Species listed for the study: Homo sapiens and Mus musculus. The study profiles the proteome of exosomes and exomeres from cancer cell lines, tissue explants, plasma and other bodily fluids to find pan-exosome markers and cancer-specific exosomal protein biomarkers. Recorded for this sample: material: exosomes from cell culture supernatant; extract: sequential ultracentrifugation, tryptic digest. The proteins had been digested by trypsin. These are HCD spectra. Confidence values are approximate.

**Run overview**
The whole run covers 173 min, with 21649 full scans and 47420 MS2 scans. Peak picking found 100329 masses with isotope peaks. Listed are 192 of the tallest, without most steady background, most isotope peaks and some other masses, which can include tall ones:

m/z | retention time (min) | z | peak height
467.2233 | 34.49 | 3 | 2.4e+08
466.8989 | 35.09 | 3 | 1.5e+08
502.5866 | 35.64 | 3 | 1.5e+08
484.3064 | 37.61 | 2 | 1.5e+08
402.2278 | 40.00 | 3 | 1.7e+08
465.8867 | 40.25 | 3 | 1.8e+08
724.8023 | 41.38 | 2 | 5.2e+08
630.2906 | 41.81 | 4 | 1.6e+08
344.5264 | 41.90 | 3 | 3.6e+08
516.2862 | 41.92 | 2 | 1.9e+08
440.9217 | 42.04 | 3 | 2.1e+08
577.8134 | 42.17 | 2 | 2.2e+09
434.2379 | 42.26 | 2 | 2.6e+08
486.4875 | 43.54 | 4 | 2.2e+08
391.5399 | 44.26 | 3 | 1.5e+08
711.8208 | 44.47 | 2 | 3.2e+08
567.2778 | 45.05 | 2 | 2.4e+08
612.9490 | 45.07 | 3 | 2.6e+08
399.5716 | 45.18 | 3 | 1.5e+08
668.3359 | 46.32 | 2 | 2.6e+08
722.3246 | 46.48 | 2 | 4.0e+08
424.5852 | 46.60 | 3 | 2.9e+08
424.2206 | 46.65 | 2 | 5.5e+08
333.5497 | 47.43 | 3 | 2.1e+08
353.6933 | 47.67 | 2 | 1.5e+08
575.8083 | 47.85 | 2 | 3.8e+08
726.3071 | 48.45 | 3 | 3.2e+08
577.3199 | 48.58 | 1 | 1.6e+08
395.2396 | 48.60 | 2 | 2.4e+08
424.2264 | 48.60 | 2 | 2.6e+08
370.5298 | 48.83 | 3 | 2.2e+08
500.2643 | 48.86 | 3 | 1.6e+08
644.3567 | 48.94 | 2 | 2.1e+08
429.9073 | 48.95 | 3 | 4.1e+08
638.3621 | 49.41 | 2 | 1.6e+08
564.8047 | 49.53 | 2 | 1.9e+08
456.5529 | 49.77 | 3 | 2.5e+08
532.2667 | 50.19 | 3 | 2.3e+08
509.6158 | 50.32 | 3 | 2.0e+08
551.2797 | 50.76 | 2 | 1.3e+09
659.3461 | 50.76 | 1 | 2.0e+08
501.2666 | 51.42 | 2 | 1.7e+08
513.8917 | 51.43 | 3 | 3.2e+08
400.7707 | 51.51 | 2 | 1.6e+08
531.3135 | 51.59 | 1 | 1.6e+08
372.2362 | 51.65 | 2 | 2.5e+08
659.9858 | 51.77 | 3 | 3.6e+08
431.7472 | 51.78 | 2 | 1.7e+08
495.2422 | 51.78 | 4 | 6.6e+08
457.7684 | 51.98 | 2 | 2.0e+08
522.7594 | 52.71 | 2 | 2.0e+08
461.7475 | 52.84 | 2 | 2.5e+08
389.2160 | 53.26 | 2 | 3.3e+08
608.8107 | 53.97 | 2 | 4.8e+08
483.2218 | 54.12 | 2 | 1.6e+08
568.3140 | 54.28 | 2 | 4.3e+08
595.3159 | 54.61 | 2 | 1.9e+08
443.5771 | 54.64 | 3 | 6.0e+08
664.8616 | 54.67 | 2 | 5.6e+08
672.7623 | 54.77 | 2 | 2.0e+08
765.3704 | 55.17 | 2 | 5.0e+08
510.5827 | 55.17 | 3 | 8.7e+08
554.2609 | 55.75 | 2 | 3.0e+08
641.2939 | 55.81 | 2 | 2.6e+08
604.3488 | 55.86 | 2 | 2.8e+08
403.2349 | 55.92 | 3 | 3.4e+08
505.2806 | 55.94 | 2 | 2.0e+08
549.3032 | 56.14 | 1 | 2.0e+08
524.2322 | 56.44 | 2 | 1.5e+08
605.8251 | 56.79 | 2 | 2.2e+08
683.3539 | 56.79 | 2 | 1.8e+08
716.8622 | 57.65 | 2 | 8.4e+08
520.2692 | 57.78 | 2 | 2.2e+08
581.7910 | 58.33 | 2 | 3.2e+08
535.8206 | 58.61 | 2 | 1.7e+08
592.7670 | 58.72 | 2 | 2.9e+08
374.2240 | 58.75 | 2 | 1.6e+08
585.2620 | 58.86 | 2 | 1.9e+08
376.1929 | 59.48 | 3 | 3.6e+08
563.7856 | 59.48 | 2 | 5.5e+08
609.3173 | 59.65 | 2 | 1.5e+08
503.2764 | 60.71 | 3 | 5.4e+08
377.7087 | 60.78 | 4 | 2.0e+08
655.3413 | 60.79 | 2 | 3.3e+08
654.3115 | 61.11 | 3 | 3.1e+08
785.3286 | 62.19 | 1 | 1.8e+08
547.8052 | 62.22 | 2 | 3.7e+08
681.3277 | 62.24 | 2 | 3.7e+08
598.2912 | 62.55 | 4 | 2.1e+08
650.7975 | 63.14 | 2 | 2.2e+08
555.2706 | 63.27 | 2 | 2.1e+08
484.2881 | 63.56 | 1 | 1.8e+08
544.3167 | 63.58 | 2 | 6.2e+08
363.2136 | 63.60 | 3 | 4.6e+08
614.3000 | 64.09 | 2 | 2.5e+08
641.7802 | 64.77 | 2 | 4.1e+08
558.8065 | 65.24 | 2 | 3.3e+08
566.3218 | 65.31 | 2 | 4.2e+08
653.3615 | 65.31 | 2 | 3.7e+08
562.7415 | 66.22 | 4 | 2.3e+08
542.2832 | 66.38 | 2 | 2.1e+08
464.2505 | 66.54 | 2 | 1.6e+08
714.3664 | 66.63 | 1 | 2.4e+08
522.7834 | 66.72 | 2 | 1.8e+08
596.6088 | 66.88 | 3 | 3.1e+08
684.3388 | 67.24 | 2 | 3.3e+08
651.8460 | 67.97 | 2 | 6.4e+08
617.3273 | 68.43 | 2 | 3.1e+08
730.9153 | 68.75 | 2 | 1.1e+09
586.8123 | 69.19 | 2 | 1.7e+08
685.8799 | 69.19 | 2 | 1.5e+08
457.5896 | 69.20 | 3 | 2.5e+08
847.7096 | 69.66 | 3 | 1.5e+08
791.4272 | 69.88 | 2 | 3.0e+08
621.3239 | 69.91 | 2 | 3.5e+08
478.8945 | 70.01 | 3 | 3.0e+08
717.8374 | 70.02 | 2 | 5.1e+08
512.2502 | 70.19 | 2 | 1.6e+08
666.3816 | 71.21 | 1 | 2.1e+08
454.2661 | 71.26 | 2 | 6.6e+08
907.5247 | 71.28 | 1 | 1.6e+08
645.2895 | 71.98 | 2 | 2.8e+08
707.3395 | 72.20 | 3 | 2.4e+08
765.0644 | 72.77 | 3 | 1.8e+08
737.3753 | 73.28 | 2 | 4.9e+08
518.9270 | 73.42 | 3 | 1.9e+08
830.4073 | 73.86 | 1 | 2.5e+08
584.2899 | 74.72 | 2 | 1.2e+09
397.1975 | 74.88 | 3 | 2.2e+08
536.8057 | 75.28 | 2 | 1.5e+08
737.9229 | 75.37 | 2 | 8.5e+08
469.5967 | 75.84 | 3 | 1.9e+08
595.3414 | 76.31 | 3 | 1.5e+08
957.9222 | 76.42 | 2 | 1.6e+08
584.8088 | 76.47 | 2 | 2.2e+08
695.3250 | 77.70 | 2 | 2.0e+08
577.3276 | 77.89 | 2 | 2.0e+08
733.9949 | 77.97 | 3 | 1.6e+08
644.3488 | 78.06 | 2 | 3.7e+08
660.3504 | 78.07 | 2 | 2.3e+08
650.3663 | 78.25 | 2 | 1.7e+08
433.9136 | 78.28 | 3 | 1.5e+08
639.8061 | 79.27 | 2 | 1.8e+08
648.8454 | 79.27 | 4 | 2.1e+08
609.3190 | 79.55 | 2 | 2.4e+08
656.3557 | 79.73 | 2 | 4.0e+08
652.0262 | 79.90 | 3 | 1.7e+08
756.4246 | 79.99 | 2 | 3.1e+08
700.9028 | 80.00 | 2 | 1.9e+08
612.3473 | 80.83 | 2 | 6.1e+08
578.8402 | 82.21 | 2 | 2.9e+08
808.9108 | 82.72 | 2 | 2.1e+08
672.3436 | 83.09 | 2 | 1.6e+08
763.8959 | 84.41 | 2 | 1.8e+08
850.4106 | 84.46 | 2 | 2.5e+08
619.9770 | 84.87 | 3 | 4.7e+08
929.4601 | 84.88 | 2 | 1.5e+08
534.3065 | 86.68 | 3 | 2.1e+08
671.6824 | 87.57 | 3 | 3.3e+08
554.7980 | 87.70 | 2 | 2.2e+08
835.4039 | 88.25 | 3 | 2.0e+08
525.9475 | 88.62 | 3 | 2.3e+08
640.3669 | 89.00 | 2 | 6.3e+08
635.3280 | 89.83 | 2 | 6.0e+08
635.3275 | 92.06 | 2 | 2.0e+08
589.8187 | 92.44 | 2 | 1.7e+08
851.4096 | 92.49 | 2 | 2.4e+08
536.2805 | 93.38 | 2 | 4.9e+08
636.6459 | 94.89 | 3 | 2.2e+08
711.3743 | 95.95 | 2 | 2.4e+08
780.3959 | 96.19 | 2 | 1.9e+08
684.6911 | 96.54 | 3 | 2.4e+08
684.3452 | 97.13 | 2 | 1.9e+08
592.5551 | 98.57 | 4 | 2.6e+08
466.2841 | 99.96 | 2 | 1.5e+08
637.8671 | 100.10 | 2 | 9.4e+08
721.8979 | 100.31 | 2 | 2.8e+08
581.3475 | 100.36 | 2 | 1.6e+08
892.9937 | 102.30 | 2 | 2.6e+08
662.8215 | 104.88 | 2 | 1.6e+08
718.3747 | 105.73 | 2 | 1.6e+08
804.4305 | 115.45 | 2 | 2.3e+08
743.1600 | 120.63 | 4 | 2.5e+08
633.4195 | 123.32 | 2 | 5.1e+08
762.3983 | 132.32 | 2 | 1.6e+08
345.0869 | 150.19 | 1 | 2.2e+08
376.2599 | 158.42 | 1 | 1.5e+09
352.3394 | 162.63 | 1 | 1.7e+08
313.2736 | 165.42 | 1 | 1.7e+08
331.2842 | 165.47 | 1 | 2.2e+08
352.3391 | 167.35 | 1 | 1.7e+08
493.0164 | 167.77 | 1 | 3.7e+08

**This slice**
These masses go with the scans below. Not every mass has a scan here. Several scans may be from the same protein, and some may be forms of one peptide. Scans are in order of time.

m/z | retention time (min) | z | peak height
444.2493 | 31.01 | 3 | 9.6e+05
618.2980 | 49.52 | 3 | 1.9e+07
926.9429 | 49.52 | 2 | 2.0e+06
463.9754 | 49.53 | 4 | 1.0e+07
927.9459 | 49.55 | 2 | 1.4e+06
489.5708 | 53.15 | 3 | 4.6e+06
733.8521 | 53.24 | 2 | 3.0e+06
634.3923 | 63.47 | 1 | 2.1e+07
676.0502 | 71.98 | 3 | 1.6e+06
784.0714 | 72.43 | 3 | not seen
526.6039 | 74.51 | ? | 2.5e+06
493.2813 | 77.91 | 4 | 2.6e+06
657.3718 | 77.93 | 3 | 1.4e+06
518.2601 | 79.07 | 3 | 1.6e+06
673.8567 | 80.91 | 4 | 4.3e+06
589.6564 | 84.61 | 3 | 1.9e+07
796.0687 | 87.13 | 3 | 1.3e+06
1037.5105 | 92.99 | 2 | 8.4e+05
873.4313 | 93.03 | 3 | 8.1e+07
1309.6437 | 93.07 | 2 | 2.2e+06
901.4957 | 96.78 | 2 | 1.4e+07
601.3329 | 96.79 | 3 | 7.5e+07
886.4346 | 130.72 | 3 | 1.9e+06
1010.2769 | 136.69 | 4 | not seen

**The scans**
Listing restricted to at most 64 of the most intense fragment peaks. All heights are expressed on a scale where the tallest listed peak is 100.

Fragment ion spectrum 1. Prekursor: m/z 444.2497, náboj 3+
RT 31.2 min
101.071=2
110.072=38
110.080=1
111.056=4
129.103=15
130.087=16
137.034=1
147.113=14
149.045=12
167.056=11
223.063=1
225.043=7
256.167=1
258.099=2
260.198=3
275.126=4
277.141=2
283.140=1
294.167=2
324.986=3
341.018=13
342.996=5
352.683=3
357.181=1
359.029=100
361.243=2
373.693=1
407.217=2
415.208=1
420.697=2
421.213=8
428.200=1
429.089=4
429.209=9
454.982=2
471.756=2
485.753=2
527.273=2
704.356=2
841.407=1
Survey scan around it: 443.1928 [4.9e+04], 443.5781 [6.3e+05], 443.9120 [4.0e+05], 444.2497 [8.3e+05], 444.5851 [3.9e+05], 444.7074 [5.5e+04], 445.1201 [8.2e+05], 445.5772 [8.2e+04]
Ranking: unknown

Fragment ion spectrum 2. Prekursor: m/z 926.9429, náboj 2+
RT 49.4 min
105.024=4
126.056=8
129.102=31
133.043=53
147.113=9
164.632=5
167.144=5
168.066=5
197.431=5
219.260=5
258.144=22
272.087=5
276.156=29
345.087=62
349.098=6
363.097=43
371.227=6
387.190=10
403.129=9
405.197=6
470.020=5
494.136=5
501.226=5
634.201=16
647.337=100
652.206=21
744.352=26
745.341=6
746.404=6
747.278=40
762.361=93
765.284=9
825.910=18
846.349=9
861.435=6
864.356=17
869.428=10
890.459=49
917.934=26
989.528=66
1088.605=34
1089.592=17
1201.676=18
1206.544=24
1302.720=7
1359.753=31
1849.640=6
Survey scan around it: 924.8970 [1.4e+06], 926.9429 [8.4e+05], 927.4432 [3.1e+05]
Ranking:
1) DSC(+57.02)MGTLVVKN(+0.98)GGKEEK | secure, 99%
Source protein: Complement C3 (C3, Q2UVX4, Bos taurus), a common contaminant
Assignments:
129.102 → y1-18
133.043 → immonium C(cam)
147.113 → y1
258.144 → y2-18
276.156 → y2
345.087 → b3-18
349.098 → C(+57.02)MG internal
363.097 → b3
371.227 → GTLV internal
387.190 → y3-18
405.197 → y3
494.136 → b4
634.201 → b6-18
647.337 → y6
652.206 → b6
744.352 → y7-18
745.341 → y7-17
747.278 → b7-18
762.361 → y7
765.284 → b7
825.910 → y15(2+)
846.349 → b8-18
864.356 → b8
869.428 → y16(2+)
890.459 → y8
917.934 → prec-18(2+)
989.528 → y9
1088.605 → y10
1201.676 → y11
1206.544 → b11
1302.720 → y12
1359.753 → y13

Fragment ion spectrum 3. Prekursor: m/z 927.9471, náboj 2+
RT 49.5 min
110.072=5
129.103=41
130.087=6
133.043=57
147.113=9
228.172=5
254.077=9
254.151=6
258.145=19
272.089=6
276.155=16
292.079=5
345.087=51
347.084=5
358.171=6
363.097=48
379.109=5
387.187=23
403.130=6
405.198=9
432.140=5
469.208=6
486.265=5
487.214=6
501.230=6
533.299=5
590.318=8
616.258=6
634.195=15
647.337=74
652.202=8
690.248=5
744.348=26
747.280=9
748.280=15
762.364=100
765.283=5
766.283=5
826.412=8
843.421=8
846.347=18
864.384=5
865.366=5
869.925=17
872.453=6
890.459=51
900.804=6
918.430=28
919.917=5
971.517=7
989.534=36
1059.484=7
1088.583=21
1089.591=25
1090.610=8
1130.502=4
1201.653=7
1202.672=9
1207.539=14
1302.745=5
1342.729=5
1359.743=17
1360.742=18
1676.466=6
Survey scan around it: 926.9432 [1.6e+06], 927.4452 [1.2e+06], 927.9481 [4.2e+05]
Ranking:
1) DSC(+57.02)MGTLVVKN(+0.98)GGKEEK picked at isotope +2 | probable, 90%
Source protein: Complement C3 (C3, Q2UVX4, Bos taurus), a common contaminant
Assignments:
129.103 → y1-18
130.087 → y1-17
133.043 → immonium C(cam)
147.113 → y1
228.172 → VK internal
258.145 → y2-18
276.155 → y2
292.079 → C(+57.02)M internal
345.087 → b3-18
358.171 → KN(+0.98)GG internal
363.097 → b3
379.109 → SC(+57.02)M internal
387.187 → y3-18
405.198 → y3
486.265 → y9-18(2+)
533.299 → y4
590.318 → y5
634.195 → b6-18
647.337 → y6
652.202 → b6
744.348 → y7-18
747.280 → b7-18
748.280 → b7-18 isotope
762.364 → y7
765.283 → b7
766.283 → b7 isotope
846.347 → b8-18
872.453 → y8-18
890.459 → y8
918.430 → prec-17(2+)
971.517 → y9-18
989.534 → y9
1088.583 → y10
1089.591 → y10 isotope
1302.745 → y12
1342.729 → y13-17
1359.743 → y13
1360.742 → y13 isotope

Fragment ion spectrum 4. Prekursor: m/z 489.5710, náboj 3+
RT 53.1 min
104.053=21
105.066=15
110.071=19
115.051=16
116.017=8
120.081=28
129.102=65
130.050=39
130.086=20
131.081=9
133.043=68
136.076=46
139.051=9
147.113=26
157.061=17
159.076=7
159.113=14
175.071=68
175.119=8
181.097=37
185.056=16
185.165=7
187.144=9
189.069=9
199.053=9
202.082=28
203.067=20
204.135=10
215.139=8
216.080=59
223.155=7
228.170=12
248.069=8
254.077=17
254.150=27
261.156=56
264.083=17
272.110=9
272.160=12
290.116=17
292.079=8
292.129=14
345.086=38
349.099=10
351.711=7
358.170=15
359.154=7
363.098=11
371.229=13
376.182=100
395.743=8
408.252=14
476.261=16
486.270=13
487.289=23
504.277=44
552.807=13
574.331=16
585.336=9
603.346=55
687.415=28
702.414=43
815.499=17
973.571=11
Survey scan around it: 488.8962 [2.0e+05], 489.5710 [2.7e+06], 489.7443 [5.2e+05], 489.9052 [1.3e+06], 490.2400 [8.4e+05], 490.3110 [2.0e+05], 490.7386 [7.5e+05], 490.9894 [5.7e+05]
Compared with scan 2, this peptide measures about 386.18 Da lighter. The peaks in common include scan 2's b3 and y1. Shifted by that mass: scan 2's y6 to 261.156 (y3 here), y7 to 376.182 (y4 here), y8 to 504.277 (y5 here), y9 to 603.346 (y6 here), y10 to 702.414 (y7 here).
Ranking:
1) DSC(+57.02)MGTLVVKN(+0.98)GGK | secure, 99%
Source protein: Complement C3 (C3, Q2UVX4, Bos taurus), a common contaminant
Assignments:
104.053 → immonium M
115.051 → GG internal
129.102 → y1-18
130.086 → y1-17
131.081 → y3(2+)
133.043 → immonium C(cam)
147.113 → y1
159.076 → GT internal
175.071 → a2
185.056 → b2-18
187.144 → TL-28 internal
189.069 → MG internal
203.067 → b2
204.135 → y2
215.139 → TL internal
228.170 → VK internal
248.069 → SC(+57.02) internal
254.150 → GTL-18 internal
261.156 → y3
264.083 → C(+57.02)M-28 internal
272.160 → GTL internal
290.116 → MGT internal
292.079 → C(+57.02)M internal
345.086 → b3-18
349.099 → C(+57.02)MG internal
351.711 → y7(2+)
358.170 → y4-18
359.154 → y4-17
363.098 → b3
371.229 → GTLV internal
376.182 → y4
408.252 → y8(2+)
487.289 → y10(2+)
504.277 → y5
552.807 → y11(2+)
603.346 → y6
702.414 → y7
815.499 → y8
973.571 → y10

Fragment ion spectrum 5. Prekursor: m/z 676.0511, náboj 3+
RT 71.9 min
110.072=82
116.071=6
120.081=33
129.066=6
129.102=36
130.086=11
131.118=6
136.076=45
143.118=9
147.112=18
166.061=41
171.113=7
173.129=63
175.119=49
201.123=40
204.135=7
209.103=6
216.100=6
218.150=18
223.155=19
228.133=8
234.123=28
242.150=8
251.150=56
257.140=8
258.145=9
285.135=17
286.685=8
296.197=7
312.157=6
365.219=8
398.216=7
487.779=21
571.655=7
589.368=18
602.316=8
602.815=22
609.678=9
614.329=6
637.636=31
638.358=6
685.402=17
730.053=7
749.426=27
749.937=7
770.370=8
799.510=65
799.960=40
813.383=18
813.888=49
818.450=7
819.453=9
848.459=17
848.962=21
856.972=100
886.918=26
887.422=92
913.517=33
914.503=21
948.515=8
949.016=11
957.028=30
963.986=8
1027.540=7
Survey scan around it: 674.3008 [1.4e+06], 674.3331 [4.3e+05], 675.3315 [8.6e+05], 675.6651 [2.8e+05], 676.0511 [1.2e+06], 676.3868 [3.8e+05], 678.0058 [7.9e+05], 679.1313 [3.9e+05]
Ranking:
1) LSINTQNK(+57.02)RDPLTITVR | uncertain, 40%
2) LSINTQNKRD(+57.02)PLTITVR | outside chance, 30%
Positional isomers that this scan does not fully resolve.
Source protein: Complement C3 (C3, Q2UVX4, Bos taurus), a common contaminant, if the peptide is right
Assignments for the first candidate:
173.129 → a2
175.119 → y1
201.123 → b2
296.197 → b3-18
571.655 → y14(3+)
589.368 → y5
614.329 → b10(2+)
638.358 → y16(3+)
685.402 → y11(2+)
749.426 → y12(2+)
799.510 → y7
799.960 → y13(2+)
848.459 → y14-17(2+)
848.962 → y14-17(2+) isotope
856.972 → y14(2+)
913.517 → y15(2+)
948.515 → y16-17(2+)
949.016 → y16-17(2+) isotope
957.028 → y16(2+)

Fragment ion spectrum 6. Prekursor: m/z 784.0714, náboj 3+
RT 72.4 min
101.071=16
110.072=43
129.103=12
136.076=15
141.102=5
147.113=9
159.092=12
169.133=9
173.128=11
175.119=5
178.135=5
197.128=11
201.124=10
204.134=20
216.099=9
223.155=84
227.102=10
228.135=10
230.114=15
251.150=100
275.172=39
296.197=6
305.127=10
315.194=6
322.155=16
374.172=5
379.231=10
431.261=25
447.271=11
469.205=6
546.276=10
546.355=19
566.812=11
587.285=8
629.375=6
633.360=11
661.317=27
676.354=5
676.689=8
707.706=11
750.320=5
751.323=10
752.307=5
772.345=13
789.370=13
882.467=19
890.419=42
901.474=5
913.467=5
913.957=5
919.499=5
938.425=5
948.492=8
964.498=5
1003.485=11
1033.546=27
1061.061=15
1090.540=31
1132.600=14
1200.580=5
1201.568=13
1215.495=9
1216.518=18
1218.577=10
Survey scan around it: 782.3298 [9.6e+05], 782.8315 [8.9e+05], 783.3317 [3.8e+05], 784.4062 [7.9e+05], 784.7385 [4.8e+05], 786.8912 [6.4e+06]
Ranking: not identified

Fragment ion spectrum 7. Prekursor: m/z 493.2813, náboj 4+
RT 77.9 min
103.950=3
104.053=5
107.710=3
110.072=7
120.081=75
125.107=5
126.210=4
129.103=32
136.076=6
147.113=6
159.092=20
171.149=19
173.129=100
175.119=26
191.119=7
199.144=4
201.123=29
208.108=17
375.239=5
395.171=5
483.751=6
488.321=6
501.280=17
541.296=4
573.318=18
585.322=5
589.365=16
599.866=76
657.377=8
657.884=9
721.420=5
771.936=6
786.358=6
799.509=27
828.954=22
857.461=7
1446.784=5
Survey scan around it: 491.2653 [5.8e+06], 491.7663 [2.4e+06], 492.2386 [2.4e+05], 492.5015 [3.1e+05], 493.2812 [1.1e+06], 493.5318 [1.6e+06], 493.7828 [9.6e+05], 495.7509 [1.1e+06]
Ranking:
1) LSINTQN(+0.98)KRDPLTITVR | secure, 98%
Source protein: Complement C3 (C3, Q2UVX4, Bos taurus), a common contaminant
Assignments:
173.129 → a2
175.119 → y1
201.123 → b2
375.239 → y3
488.321 → y4
589.365 → y5
599.866 → y10(2+)
657.377 → y11(2+)
657.884 → y11(2+) isotope
721.420 → y12(2+)
771.936 → y13(2+)
799.509 → y7
828.954 → y14(2+)

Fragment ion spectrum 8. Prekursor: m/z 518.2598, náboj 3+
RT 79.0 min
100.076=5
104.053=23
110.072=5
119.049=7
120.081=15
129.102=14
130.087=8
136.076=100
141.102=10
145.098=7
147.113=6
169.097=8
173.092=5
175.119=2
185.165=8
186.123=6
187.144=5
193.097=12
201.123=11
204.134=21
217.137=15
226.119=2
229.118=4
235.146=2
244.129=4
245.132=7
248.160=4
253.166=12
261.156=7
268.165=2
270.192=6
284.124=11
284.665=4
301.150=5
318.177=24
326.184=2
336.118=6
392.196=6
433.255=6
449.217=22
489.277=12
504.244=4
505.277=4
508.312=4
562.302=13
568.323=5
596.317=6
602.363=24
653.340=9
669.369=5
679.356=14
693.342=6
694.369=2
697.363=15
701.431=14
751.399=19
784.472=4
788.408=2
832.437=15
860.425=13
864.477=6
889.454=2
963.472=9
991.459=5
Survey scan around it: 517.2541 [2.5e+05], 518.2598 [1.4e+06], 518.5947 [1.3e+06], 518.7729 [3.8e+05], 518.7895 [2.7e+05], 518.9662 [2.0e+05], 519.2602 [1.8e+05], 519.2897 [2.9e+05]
Ranking:
1) IRYYTYMIM(+57.02)NK | uncertain, 60%
2) IRYYTYM(+57.02)IMNK | outside chance, 5%
Positional isomers that this scan does not fully resolve.
Source protein: Complement C3 (C3, Q2UVX4, Bos taurus), a common contaminant, if the peptide is right
Assignments for the first candidate:
104.053 → immonium M
129.102 → y1-18
130.087 → y1-17
136.076 → immonium Y
147.113 → y1
217.137 → MI-28 internal
244.129 → y2-17
245.132 → MI internal
253.166 → b2-17
261.156 → y2
270.192 → b2
433.255 → b3
449.217 → y3
562.302 → y4
568.323 → a4
596.317 → b4
669.369 → a5
679.356 → b5-18
693.342 → y5
697.363 → b5
832.437 → a6
860.425 → b6
963.472 → a7
991.459 → b7

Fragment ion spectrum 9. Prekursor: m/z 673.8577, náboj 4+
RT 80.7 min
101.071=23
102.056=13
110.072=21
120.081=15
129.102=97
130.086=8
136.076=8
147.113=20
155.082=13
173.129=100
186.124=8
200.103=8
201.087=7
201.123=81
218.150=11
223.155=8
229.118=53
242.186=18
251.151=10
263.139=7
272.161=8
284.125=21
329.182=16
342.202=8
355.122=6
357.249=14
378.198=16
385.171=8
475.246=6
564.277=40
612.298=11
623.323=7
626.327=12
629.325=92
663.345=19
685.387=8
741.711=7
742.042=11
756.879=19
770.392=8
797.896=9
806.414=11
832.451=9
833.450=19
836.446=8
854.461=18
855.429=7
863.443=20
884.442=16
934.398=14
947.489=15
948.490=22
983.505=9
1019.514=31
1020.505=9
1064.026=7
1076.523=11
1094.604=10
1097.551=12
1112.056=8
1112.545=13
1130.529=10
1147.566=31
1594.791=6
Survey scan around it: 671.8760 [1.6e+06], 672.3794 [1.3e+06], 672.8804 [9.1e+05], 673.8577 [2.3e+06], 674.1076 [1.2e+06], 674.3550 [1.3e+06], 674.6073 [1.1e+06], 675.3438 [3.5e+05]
Ranking:
1) VELKPGETLNVNFHLRTDPGEQAK | secure, 99%
Source protein: Complement C3 (C3, Q2UVX4, Bos taurus), a common contaminant
Assignments:
101.071 → immonium Q
102.056 → immonium E
110.072 → immonium H
120.081 → immonium F
129.102 → y1-18
130.086 → y1-17
147.113 → y1
155.082 → PG internal
200.103 → QA internal
201.123 → a2
218.150 → y2
223.155 → HL-28 internal
229.118 → b2
242.186 → LK internal
251.151 → HL internal
284.125 → PGE internal
329.182 → y3-17
342.202 → b3
385.171 → PGET internal
475.246 → y4
612.298 → y6-17
626.327 → y11(2+)
629.325 → y6
741.711 → y20(3+)
742.042 → y20(3+) isotope
756.879 → y13(2+)
797.896 → y14-17(2+)
806.414 → y14(2+)
836.446 → b8-18
854.461 → b8
863.443 → y15(2+)
1097.551 → y10-17
1112.056 → y20(2+)
1594.791 → y14-17

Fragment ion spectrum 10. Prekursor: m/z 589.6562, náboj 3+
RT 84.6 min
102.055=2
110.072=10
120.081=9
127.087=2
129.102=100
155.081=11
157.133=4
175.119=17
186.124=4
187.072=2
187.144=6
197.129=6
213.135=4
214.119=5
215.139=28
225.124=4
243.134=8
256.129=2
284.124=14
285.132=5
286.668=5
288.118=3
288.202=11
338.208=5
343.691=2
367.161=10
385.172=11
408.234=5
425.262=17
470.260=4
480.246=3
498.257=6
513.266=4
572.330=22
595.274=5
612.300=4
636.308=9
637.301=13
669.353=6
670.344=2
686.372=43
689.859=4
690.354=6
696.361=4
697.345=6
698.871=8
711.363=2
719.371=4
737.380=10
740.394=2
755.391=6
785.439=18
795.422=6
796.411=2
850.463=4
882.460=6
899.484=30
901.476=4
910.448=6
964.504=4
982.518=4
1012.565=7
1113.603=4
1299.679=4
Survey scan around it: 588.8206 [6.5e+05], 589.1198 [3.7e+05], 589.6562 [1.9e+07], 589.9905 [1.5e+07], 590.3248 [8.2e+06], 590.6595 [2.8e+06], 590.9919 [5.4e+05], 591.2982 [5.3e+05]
Ranking:
1) ELKPGETLNVNFHLR | secure, 99%
Source protein: Complement C3 (C3, Q2UVX4, Bos taurus), a common contaminant
Assignments:
102.055 → a1
110.072 → immonium H
120.081 → immonium F
127.087 → PG-28 internal
155.081 → PG internal
175.119 → y1
186.124 → NV-28 internal
187.072 → GE internal
213.135 → y3(2+)
214.119 → NV internal
215.139 → a2
225.124 → b2-18
243.134 → b2
284.124 → PGE internal
285.132 → FH internal
286.668 → y4(2+)
288.118 → GET internal
288.202 → y2
343.691 → y5(2+)
385.172 → PGET internal
408.234 → y3-17
425.262 → y3
498.257 → PGETL internal
572.330 → y4
612.300 → PGETLN internal
669.353 → y5-17
686.372 → y5
689.859 → y12-18(2+)
690.354 → y12-17(2+)
698.871 → y12(2+)
737.380 → b7-18
755.391 → b7
785.439 → y6
850.463 → b8-18
882.460 → y7-17
899.484 → y7
964.504 → b9-18
982.518 → b9
1012.565 → y8
1113.603 → y9
1299.679 → y11

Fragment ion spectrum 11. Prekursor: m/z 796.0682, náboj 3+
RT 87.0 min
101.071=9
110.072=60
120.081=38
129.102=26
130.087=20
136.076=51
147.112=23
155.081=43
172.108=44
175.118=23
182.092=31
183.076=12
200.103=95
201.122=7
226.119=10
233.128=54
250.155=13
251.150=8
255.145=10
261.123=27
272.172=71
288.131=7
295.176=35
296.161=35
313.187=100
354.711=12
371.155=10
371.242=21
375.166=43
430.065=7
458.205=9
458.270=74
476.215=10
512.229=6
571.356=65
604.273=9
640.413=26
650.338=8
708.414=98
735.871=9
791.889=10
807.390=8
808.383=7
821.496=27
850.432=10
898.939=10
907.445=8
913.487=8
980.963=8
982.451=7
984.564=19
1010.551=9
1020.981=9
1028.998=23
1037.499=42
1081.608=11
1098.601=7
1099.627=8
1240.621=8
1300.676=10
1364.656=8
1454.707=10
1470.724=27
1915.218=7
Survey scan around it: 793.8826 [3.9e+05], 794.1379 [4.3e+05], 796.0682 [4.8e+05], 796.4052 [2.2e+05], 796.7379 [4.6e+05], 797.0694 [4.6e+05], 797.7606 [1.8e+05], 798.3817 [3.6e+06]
Ranking:
1) QALPYNTQGNSNNYLHLSVPR | secure, 99%
Source protein: Complement C3 (C3, Q2UVX4, Bos taurus), a common contaminant
Assignments:
101.071 → a1
110.072 → immonium H
136.076 → immonium Y
172.108 → a2
175.118 → y1
182.092 → b2-18
183.076 → b2-17
200.103 → b2
201.122 → LS internal
233.128 → PY-28 internal
251.150 → LH internal
255.145 → y2-17
261.123 → PY internal
272.172 → y2
295.176 → b3-18
296.161 → b3-17
313.187 → b3
354.711 → y6(2+)
371.242 → y3
375.166 → PYN internal
458.270 → y4
476.215 → PYNT internal
571.356 → y5
604.273 → PYNTQ internal
650.338 → y11(2+)
708.414 → y6
735.871 → y13(2+)
821.496 → y7
850.432 → y15(2+)
898.939 → y16-17(2+)
907.445 → y16(2+)
984.564 → y8
1028.998 → y18-17(2+)
1037.499 → y18(2+)
1098.601 → y9
1470.724 → y13

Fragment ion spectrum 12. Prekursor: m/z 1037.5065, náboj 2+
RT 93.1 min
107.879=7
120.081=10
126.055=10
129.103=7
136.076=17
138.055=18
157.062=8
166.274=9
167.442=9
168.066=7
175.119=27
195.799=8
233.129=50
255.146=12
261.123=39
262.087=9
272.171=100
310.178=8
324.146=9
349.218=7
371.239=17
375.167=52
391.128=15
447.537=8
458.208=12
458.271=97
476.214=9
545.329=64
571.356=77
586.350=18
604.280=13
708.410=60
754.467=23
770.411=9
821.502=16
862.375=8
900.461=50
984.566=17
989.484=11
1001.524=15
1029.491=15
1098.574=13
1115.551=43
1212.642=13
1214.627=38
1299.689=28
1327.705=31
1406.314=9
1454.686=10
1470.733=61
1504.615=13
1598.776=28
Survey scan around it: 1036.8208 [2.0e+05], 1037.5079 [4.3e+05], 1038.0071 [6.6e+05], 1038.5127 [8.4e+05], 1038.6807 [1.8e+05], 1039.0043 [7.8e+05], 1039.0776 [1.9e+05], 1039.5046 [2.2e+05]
Relative to scan 11, the neutral mass is about 312.18 Da lighter. The peaks in common include scan 11's y2, y3, y4, y5, y6, y7, y8 and y13.
Ranking:
1) PYNTQGNSNNYLHLSVPR | secure, 99%
Source protein: Complement C3 (C3, Q2UVX4, Bos taurus), a common contaminant
Assignments:
136.076 → immonium Y
175.119 → y1
233.129 → a2
255.146 → y2-17
261.123 → b2
272.171 → y2
371.239 → y3
375.167 → b3
458.208 → b4-18
458.271 → y4
476.214 → b4
571.356 → y5
604.280 → b5
708.410 → y6
821.502 → y7
862.375 → b8
984.566 → y8
1212.642 → y10
1299.689 → y11
1470.733 → y13
1598.776 → y14

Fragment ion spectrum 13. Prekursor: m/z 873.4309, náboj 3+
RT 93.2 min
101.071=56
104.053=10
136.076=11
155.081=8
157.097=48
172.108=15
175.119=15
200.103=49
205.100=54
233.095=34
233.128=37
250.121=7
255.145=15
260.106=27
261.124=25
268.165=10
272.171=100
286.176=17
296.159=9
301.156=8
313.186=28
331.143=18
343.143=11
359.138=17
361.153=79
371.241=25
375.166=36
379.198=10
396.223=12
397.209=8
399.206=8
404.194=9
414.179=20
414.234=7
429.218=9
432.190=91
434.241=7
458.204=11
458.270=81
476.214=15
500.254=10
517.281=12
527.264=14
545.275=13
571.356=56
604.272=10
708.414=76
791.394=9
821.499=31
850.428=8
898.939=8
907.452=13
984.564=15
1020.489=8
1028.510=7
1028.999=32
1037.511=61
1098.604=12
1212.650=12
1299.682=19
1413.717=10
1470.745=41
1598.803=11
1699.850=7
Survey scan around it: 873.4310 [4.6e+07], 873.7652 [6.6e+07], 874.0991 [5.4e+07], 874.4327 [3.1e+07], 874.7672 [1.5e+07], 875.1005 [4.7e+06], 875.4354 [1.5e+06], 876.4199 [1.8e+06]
Relative to scan 11, the neutral mass is about 232.09 Da heavier. The peaks in common include scan 11's y6, y7, y8, y9, y13, y15(2+), y16(2+) and y18(2+). Moved by the same mass: that scan's b2 to 432.190 (b4 here), b3 to 545.275 (b5 here).
Ranking:
1) TMQALPYNTQGNSNNYLHLSVPR | secure, 99%
Source protein: Complement C3 (C3, Q2UVX4, Bos taurus), a common contaminant
Assignments:
101.071 → immonium Q
104.053 → immonium M
136.076 → immonium Y
172.108 → QA-28 internal
175.119 → y1
200.103 → QA internal
205.100 → a2
233.095 → b2
233.128 → PY-28 internal
255.145 → y2-17
260.106 → MQ internal
261.124 → PY internal
272.171 → y2
313.186 → QAL internal
331.143 → MQA internal
343.143 → b3-18
361.153 → b3
371.241 → y3
375.166 → PYN internal
404.194 → a4
414.179 → b4-18
432.190 → b4
458.270 → y4
476.214 → PYNT internal
517.281 → a5
527.264 → b5-18
545.275 → b5
571.356 → y5
604.272 → PYNTQ internal
708.414 → y6
791.394 → y14-17(2+)
821.499 → y7
850.428 → y15(2+)
898.939 → y16-17(2+)
907.452 → y16(2+)
984.564 → y8
1020.489 → b9
1028.510 → y18-18(2+)
1028.999 → y18-17(2+)
1037.511 → y18(2+)
1098.604 → y9
1212.650 → y10
1299.682 → y11
1413.717 → y12
1470.745 → y13
1598.803 → y14
1699.850 → y15

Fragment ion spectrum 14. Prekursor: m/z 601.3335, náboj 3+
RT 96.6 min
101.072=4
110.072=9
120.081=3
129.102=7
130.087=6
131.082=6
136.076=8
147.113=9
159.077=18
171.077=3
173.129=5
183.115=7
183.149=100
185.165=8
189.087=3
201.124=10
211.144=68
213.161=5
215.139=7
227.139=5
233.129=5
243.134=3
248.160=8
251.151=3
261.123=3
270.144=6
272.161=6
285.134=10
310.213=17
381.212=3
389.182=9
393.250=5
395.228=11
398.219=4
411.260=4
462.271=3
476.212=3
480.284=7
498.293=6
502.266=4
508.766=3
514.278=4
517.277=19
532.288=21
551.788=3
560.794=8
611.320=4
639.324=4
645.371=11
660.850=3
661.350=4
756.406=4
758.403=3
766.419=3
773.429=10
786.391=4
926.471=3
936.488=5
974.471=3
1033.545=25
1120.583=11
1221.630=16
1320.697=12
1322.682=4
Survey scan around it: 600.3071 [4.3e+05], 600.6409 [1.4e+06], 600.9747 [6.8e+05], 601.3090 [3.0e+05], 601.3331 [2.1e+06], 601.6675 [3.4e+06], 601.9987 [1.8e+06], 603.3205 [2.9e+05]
Ranking:
1) TGIPIVTSPYQIHFTK | secure, 99%
Source protein: Complement C3 (C3, Q2UVX4, Bos taurus), a common contaminant
Assignments:
101.072 → immonium Q
110.072 → immonium H
120.081 → immonium F
129.102 → y1-18
130.087 → y1-17
131.082 → a2
136.076 → immonium Y
147.113 → y1
159.077 → b2
171.077 → TS-18 internal
173.129 → VT-28 internal
183.115 → VT-18 internal
183.149 → IP-28 internal
185.165 → IV-28 internal
189.087 → TS internal
201.124 → VT internal
211.144 → IP internal
213.161 → IV internal
233.129 → PY-28 internal
248.160 → y2
251.151 → IH internal
261.123 → PY internal
272.161 → b3
285.134 → HF internal
310.213 → PIV internal
389.182 → PYQ internal
395.228 → y3
398.219 → IHF internal
411.260 → PIVT internal
476.212 → SPYQ internal
498.293 → PIVTS internal
502.266 → PYQI internal
508.766 → y8-17(2+)
514.278 → y4-18
517.277 → y8(2+)
532.288 → y4
551.788 → y9-18(2+)
560.794 → y9(2+)
611.320 → y10(2+)
639.324 → PYQIH internal
645.371 → y5
660.850 → y11(2+)
661.350 → y11(2+) isotope
756.406 → y6-17
773.429 → y6
786.391 → PYQIHF internal
936.488 → y7
1033.545 → y8
1120.583 → y9
1221.630 → y10
1320.697 → y11

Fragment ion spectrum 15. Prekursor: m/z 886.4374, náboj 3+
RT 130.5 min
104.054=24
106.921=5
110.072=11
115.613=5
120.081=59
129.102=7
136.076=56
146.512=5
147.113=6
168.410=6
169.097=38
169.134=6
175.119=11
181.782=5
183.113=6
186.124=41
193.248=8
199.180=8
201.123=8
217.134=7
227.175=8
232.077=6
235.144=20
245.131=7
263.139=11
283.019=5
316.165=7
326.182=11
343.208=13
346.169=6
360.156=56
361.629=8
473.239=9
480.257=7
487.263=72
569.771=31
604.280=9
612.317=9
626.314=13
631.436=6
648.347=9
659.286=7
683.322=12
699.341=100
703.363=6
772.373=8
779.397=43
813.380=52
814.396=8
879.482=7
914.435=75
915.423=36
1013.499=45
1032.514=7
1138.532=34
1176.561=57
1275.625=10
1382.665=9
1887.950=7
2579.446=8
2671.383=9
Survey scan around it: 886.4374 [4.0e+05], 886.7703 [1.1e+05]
Ranking:
1) (+57.02)-FFKPAMPFDLMVYVTNPDGSPAR | uncertain, 45%
2) FFK(+57.02)PAMPFDLMVYVTNPDGSPAR | outside chance, 25%
Positional isomers that this scan does not fully resolve.
Source protein: Complement C3 (C3, Q2UVX4, Bos taurus), a common contaminant, if the peptide is right
Assignments for the first candidate:
104.054 → immonium M
120.081 → immonium F
136.076 → immonium Y
169.097 → PA internal
175.119 → y1
183.113 → VT-18 internal
201.123 → VT internal
235.144 → VY-28 internal
245.131 → LM internal
263.139 → VY internal
316.165 → b5-17(2+)
326.182 → y3-17
343.208 → y3
360.156 → PFD internal
473.239 → PFDL internal
480.257 → b3
487.263 → y5
569.771 → b9(2+)
604.280 → PFDLM internal
626.314 → b10(2+)
648.347 → b5
659.286 → PAMPFD internal
683.322 → b11-17(2+)
699.341 → y7
779.397 → b6
813.380 → y8
814.396 → b13-17(2+)
914.435 → y9
1013.499 → y10
1138.532 → b9
1176.561 → y11
1275.625 → y12
1382.665 → b11

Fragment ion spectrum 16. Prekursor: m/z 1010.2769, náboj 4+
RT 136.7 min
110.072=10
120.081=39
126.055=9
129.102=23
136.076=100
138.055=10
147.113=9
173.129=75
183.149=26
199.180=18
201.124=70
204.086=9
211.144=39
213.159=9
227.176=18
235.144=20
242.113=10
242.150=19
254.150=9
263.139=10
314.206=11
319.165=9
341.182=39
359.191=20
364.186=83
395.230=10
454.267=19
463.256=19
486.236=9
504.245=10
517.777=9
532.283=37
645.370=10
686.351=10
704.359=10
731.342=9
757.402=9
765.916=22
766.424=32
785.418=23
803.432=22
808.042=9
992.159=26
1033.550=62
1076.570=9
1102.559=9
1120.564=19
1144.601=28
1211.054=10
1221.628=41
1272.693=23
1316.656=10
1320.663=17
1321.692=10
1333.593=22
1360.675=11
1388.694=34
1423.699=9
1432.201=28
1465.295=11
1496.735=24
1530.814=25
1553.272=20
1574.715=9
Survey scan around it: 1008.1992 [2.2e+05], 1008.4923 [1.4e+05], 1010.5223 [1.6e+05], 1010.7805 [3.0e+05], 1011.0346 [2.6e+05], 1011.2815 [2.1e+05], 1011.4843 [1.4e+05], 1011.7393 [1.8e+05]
Compared with scan 14, this peptide measures about 2236.10 Da heavier. The peaks in common include that scan's y1, y3, y4, y5, y8, y9 and y10.
Ranking:
1) SIYVSATVILQSGSDMVEAERTGIPIVTSPYQIHFTK | probable, 90%
Source protein: Complement C3 (C3, Q2UVX4, Bos taurus), a common contaminant
Assignments:
110.072 → immonium H
120.081 → immonium F
129.102 → y1-18
136.076 → immonium Y
147.113 → y1
173.129 → a2
183.149 → IP-28 internal
199.180 → IL-28 internal
201.124 → b2
211.144 → IP internal
213.159 → VI internal
227.176 → IL internal
235.144 → YV-28 internal
242.150 → LQ internal
263.139 → YV internal
314.206 → TVI internal
359.191 → VSAT internal
364.186 → b3
395.230 → y3
463.256 → b4
532.283 → y4
645.370 → y5
704.359 → b7-18
757.402 → y13-17(2+)
765.916 → y13(2+)
766.424 → y13(2+) isotope
803.432 → b8-18
1033.550 → y8
1102.559 → y9-18
1120.564 → y9
1221.628 → y10
1316.656 → y23(2+)
1388.694 → y25(2+)
1423.699 → y26-17(2+)
1432.201 → y26(2+)
1530.814 → y13

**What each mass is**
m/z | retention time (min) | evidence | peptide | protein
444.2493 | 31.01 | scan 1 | unlabelled | -
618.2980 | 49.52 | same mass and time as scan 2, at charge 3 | DSC(+57.02)MGTLVVKN(+0.98)GGKEEK | C3 of Bos taurus, a contaminant
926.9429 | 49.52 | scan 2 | DSC(+57.02)MGTLVVKN(+0.98)GGKEEK | C3 of Bos taurus, a contaminant
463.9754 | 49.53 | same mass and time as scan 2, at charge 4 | DSC(+57.02)MGTLVVKN(+0.98)GGKEEK | C3 of Bos taurus, a contaminant
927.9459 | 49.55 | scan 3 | DSC(+57.02)MGTLVVKN(+0.98)GGKEEK picked at isotope +2 | C3 of Bos taurus, a contaminant
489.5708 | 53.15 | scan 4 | DSC(+57.02)MGTLVVKN(+0.98)GGK | C3 of Bos taurus, a contaminant
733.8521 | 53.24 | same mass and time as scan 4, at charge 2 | DSC(+57.02)MGTLVVKN(+0.98)GGK | C3 of Bos taurus, a contaminant
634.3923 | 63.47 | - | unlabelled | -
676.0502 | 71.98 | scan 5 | LSINTQNK(+57.02)RDPLTITVR (only a guess) | C3 of Bos taurus, a contaminant, if the peptide is right
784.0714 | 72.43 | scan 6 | unlabelled | -
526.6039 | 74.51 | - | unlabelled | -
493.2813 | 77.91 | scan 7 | LSINTQN(+0.98)KRDPLTITVR | C3 of Bos taurus, a contaminant
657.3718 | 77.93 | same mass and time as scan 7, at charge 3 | LSINTQN(+0.98)KRDPLTITVR | C3 of Bos taurus, a contaminant
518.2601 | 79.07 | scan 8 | IRYYTYMIM(+57.02)NK (uncertain) | C3 of Bos taurus, a contaminant, if the peptide is right
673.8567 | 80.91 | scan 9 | VELKPGETLNVNFHLRTDPGEQAK | C3 of Bos taurus, a contaminant
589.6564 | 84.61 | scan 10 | ELKPGETLNVNFHLR | C3 of Bos taurus, a contaminant
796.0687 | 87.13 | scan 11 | QALPYNTQGNSNNYLHLSVPR | C3 of Bos taurus, a contaminant
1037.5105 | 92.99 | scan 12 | PYNTQGNSNNYLHLSVPR | C3 of Bos taurus, a contaminant
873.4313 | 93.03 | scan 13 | TMQALPYNTQGNSNNYLHLSVPR | C3 of Bos taurus, a contaminant
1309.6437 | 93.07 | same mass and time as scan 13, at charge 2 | TMQALPYNTQGNSNNYLHLSVPR | C3 of Bos taurus, a contaminant
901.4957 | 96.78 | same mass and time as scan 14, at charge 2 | TGIPIVTSPYQIHFTK | C3 of Bos taurus, a contaminant
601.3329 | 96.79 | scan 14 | TGIPIVTSPYQIHFTK | C3 of Bos taurus, a contaminant
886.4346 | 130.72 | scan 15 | (+57.02)-FFKPAMPFDLMVYVTNPDGSPAR (only a guess) | C3 of Bos taurus, a contaminant, if the peptide is right
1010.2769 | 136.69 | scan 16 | SIYVSATVILQSGSDMVEAERTGIPIVTSPYQIHFTK | C3 of Bos taurus, a contaminant

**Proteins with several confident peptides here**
- Scans 2, 3, 4, 7, 9, 10, 11, 12, 13, 14 and 16: 10 peptides of Complement C3 (C3, Q2UVX4, Bos taurus), a common contaminant. These scans cover residues 322-358, 407-423, 438-484 and 555-571 of its 1661 residues. Scans 5, 8 and 15 may belong here too.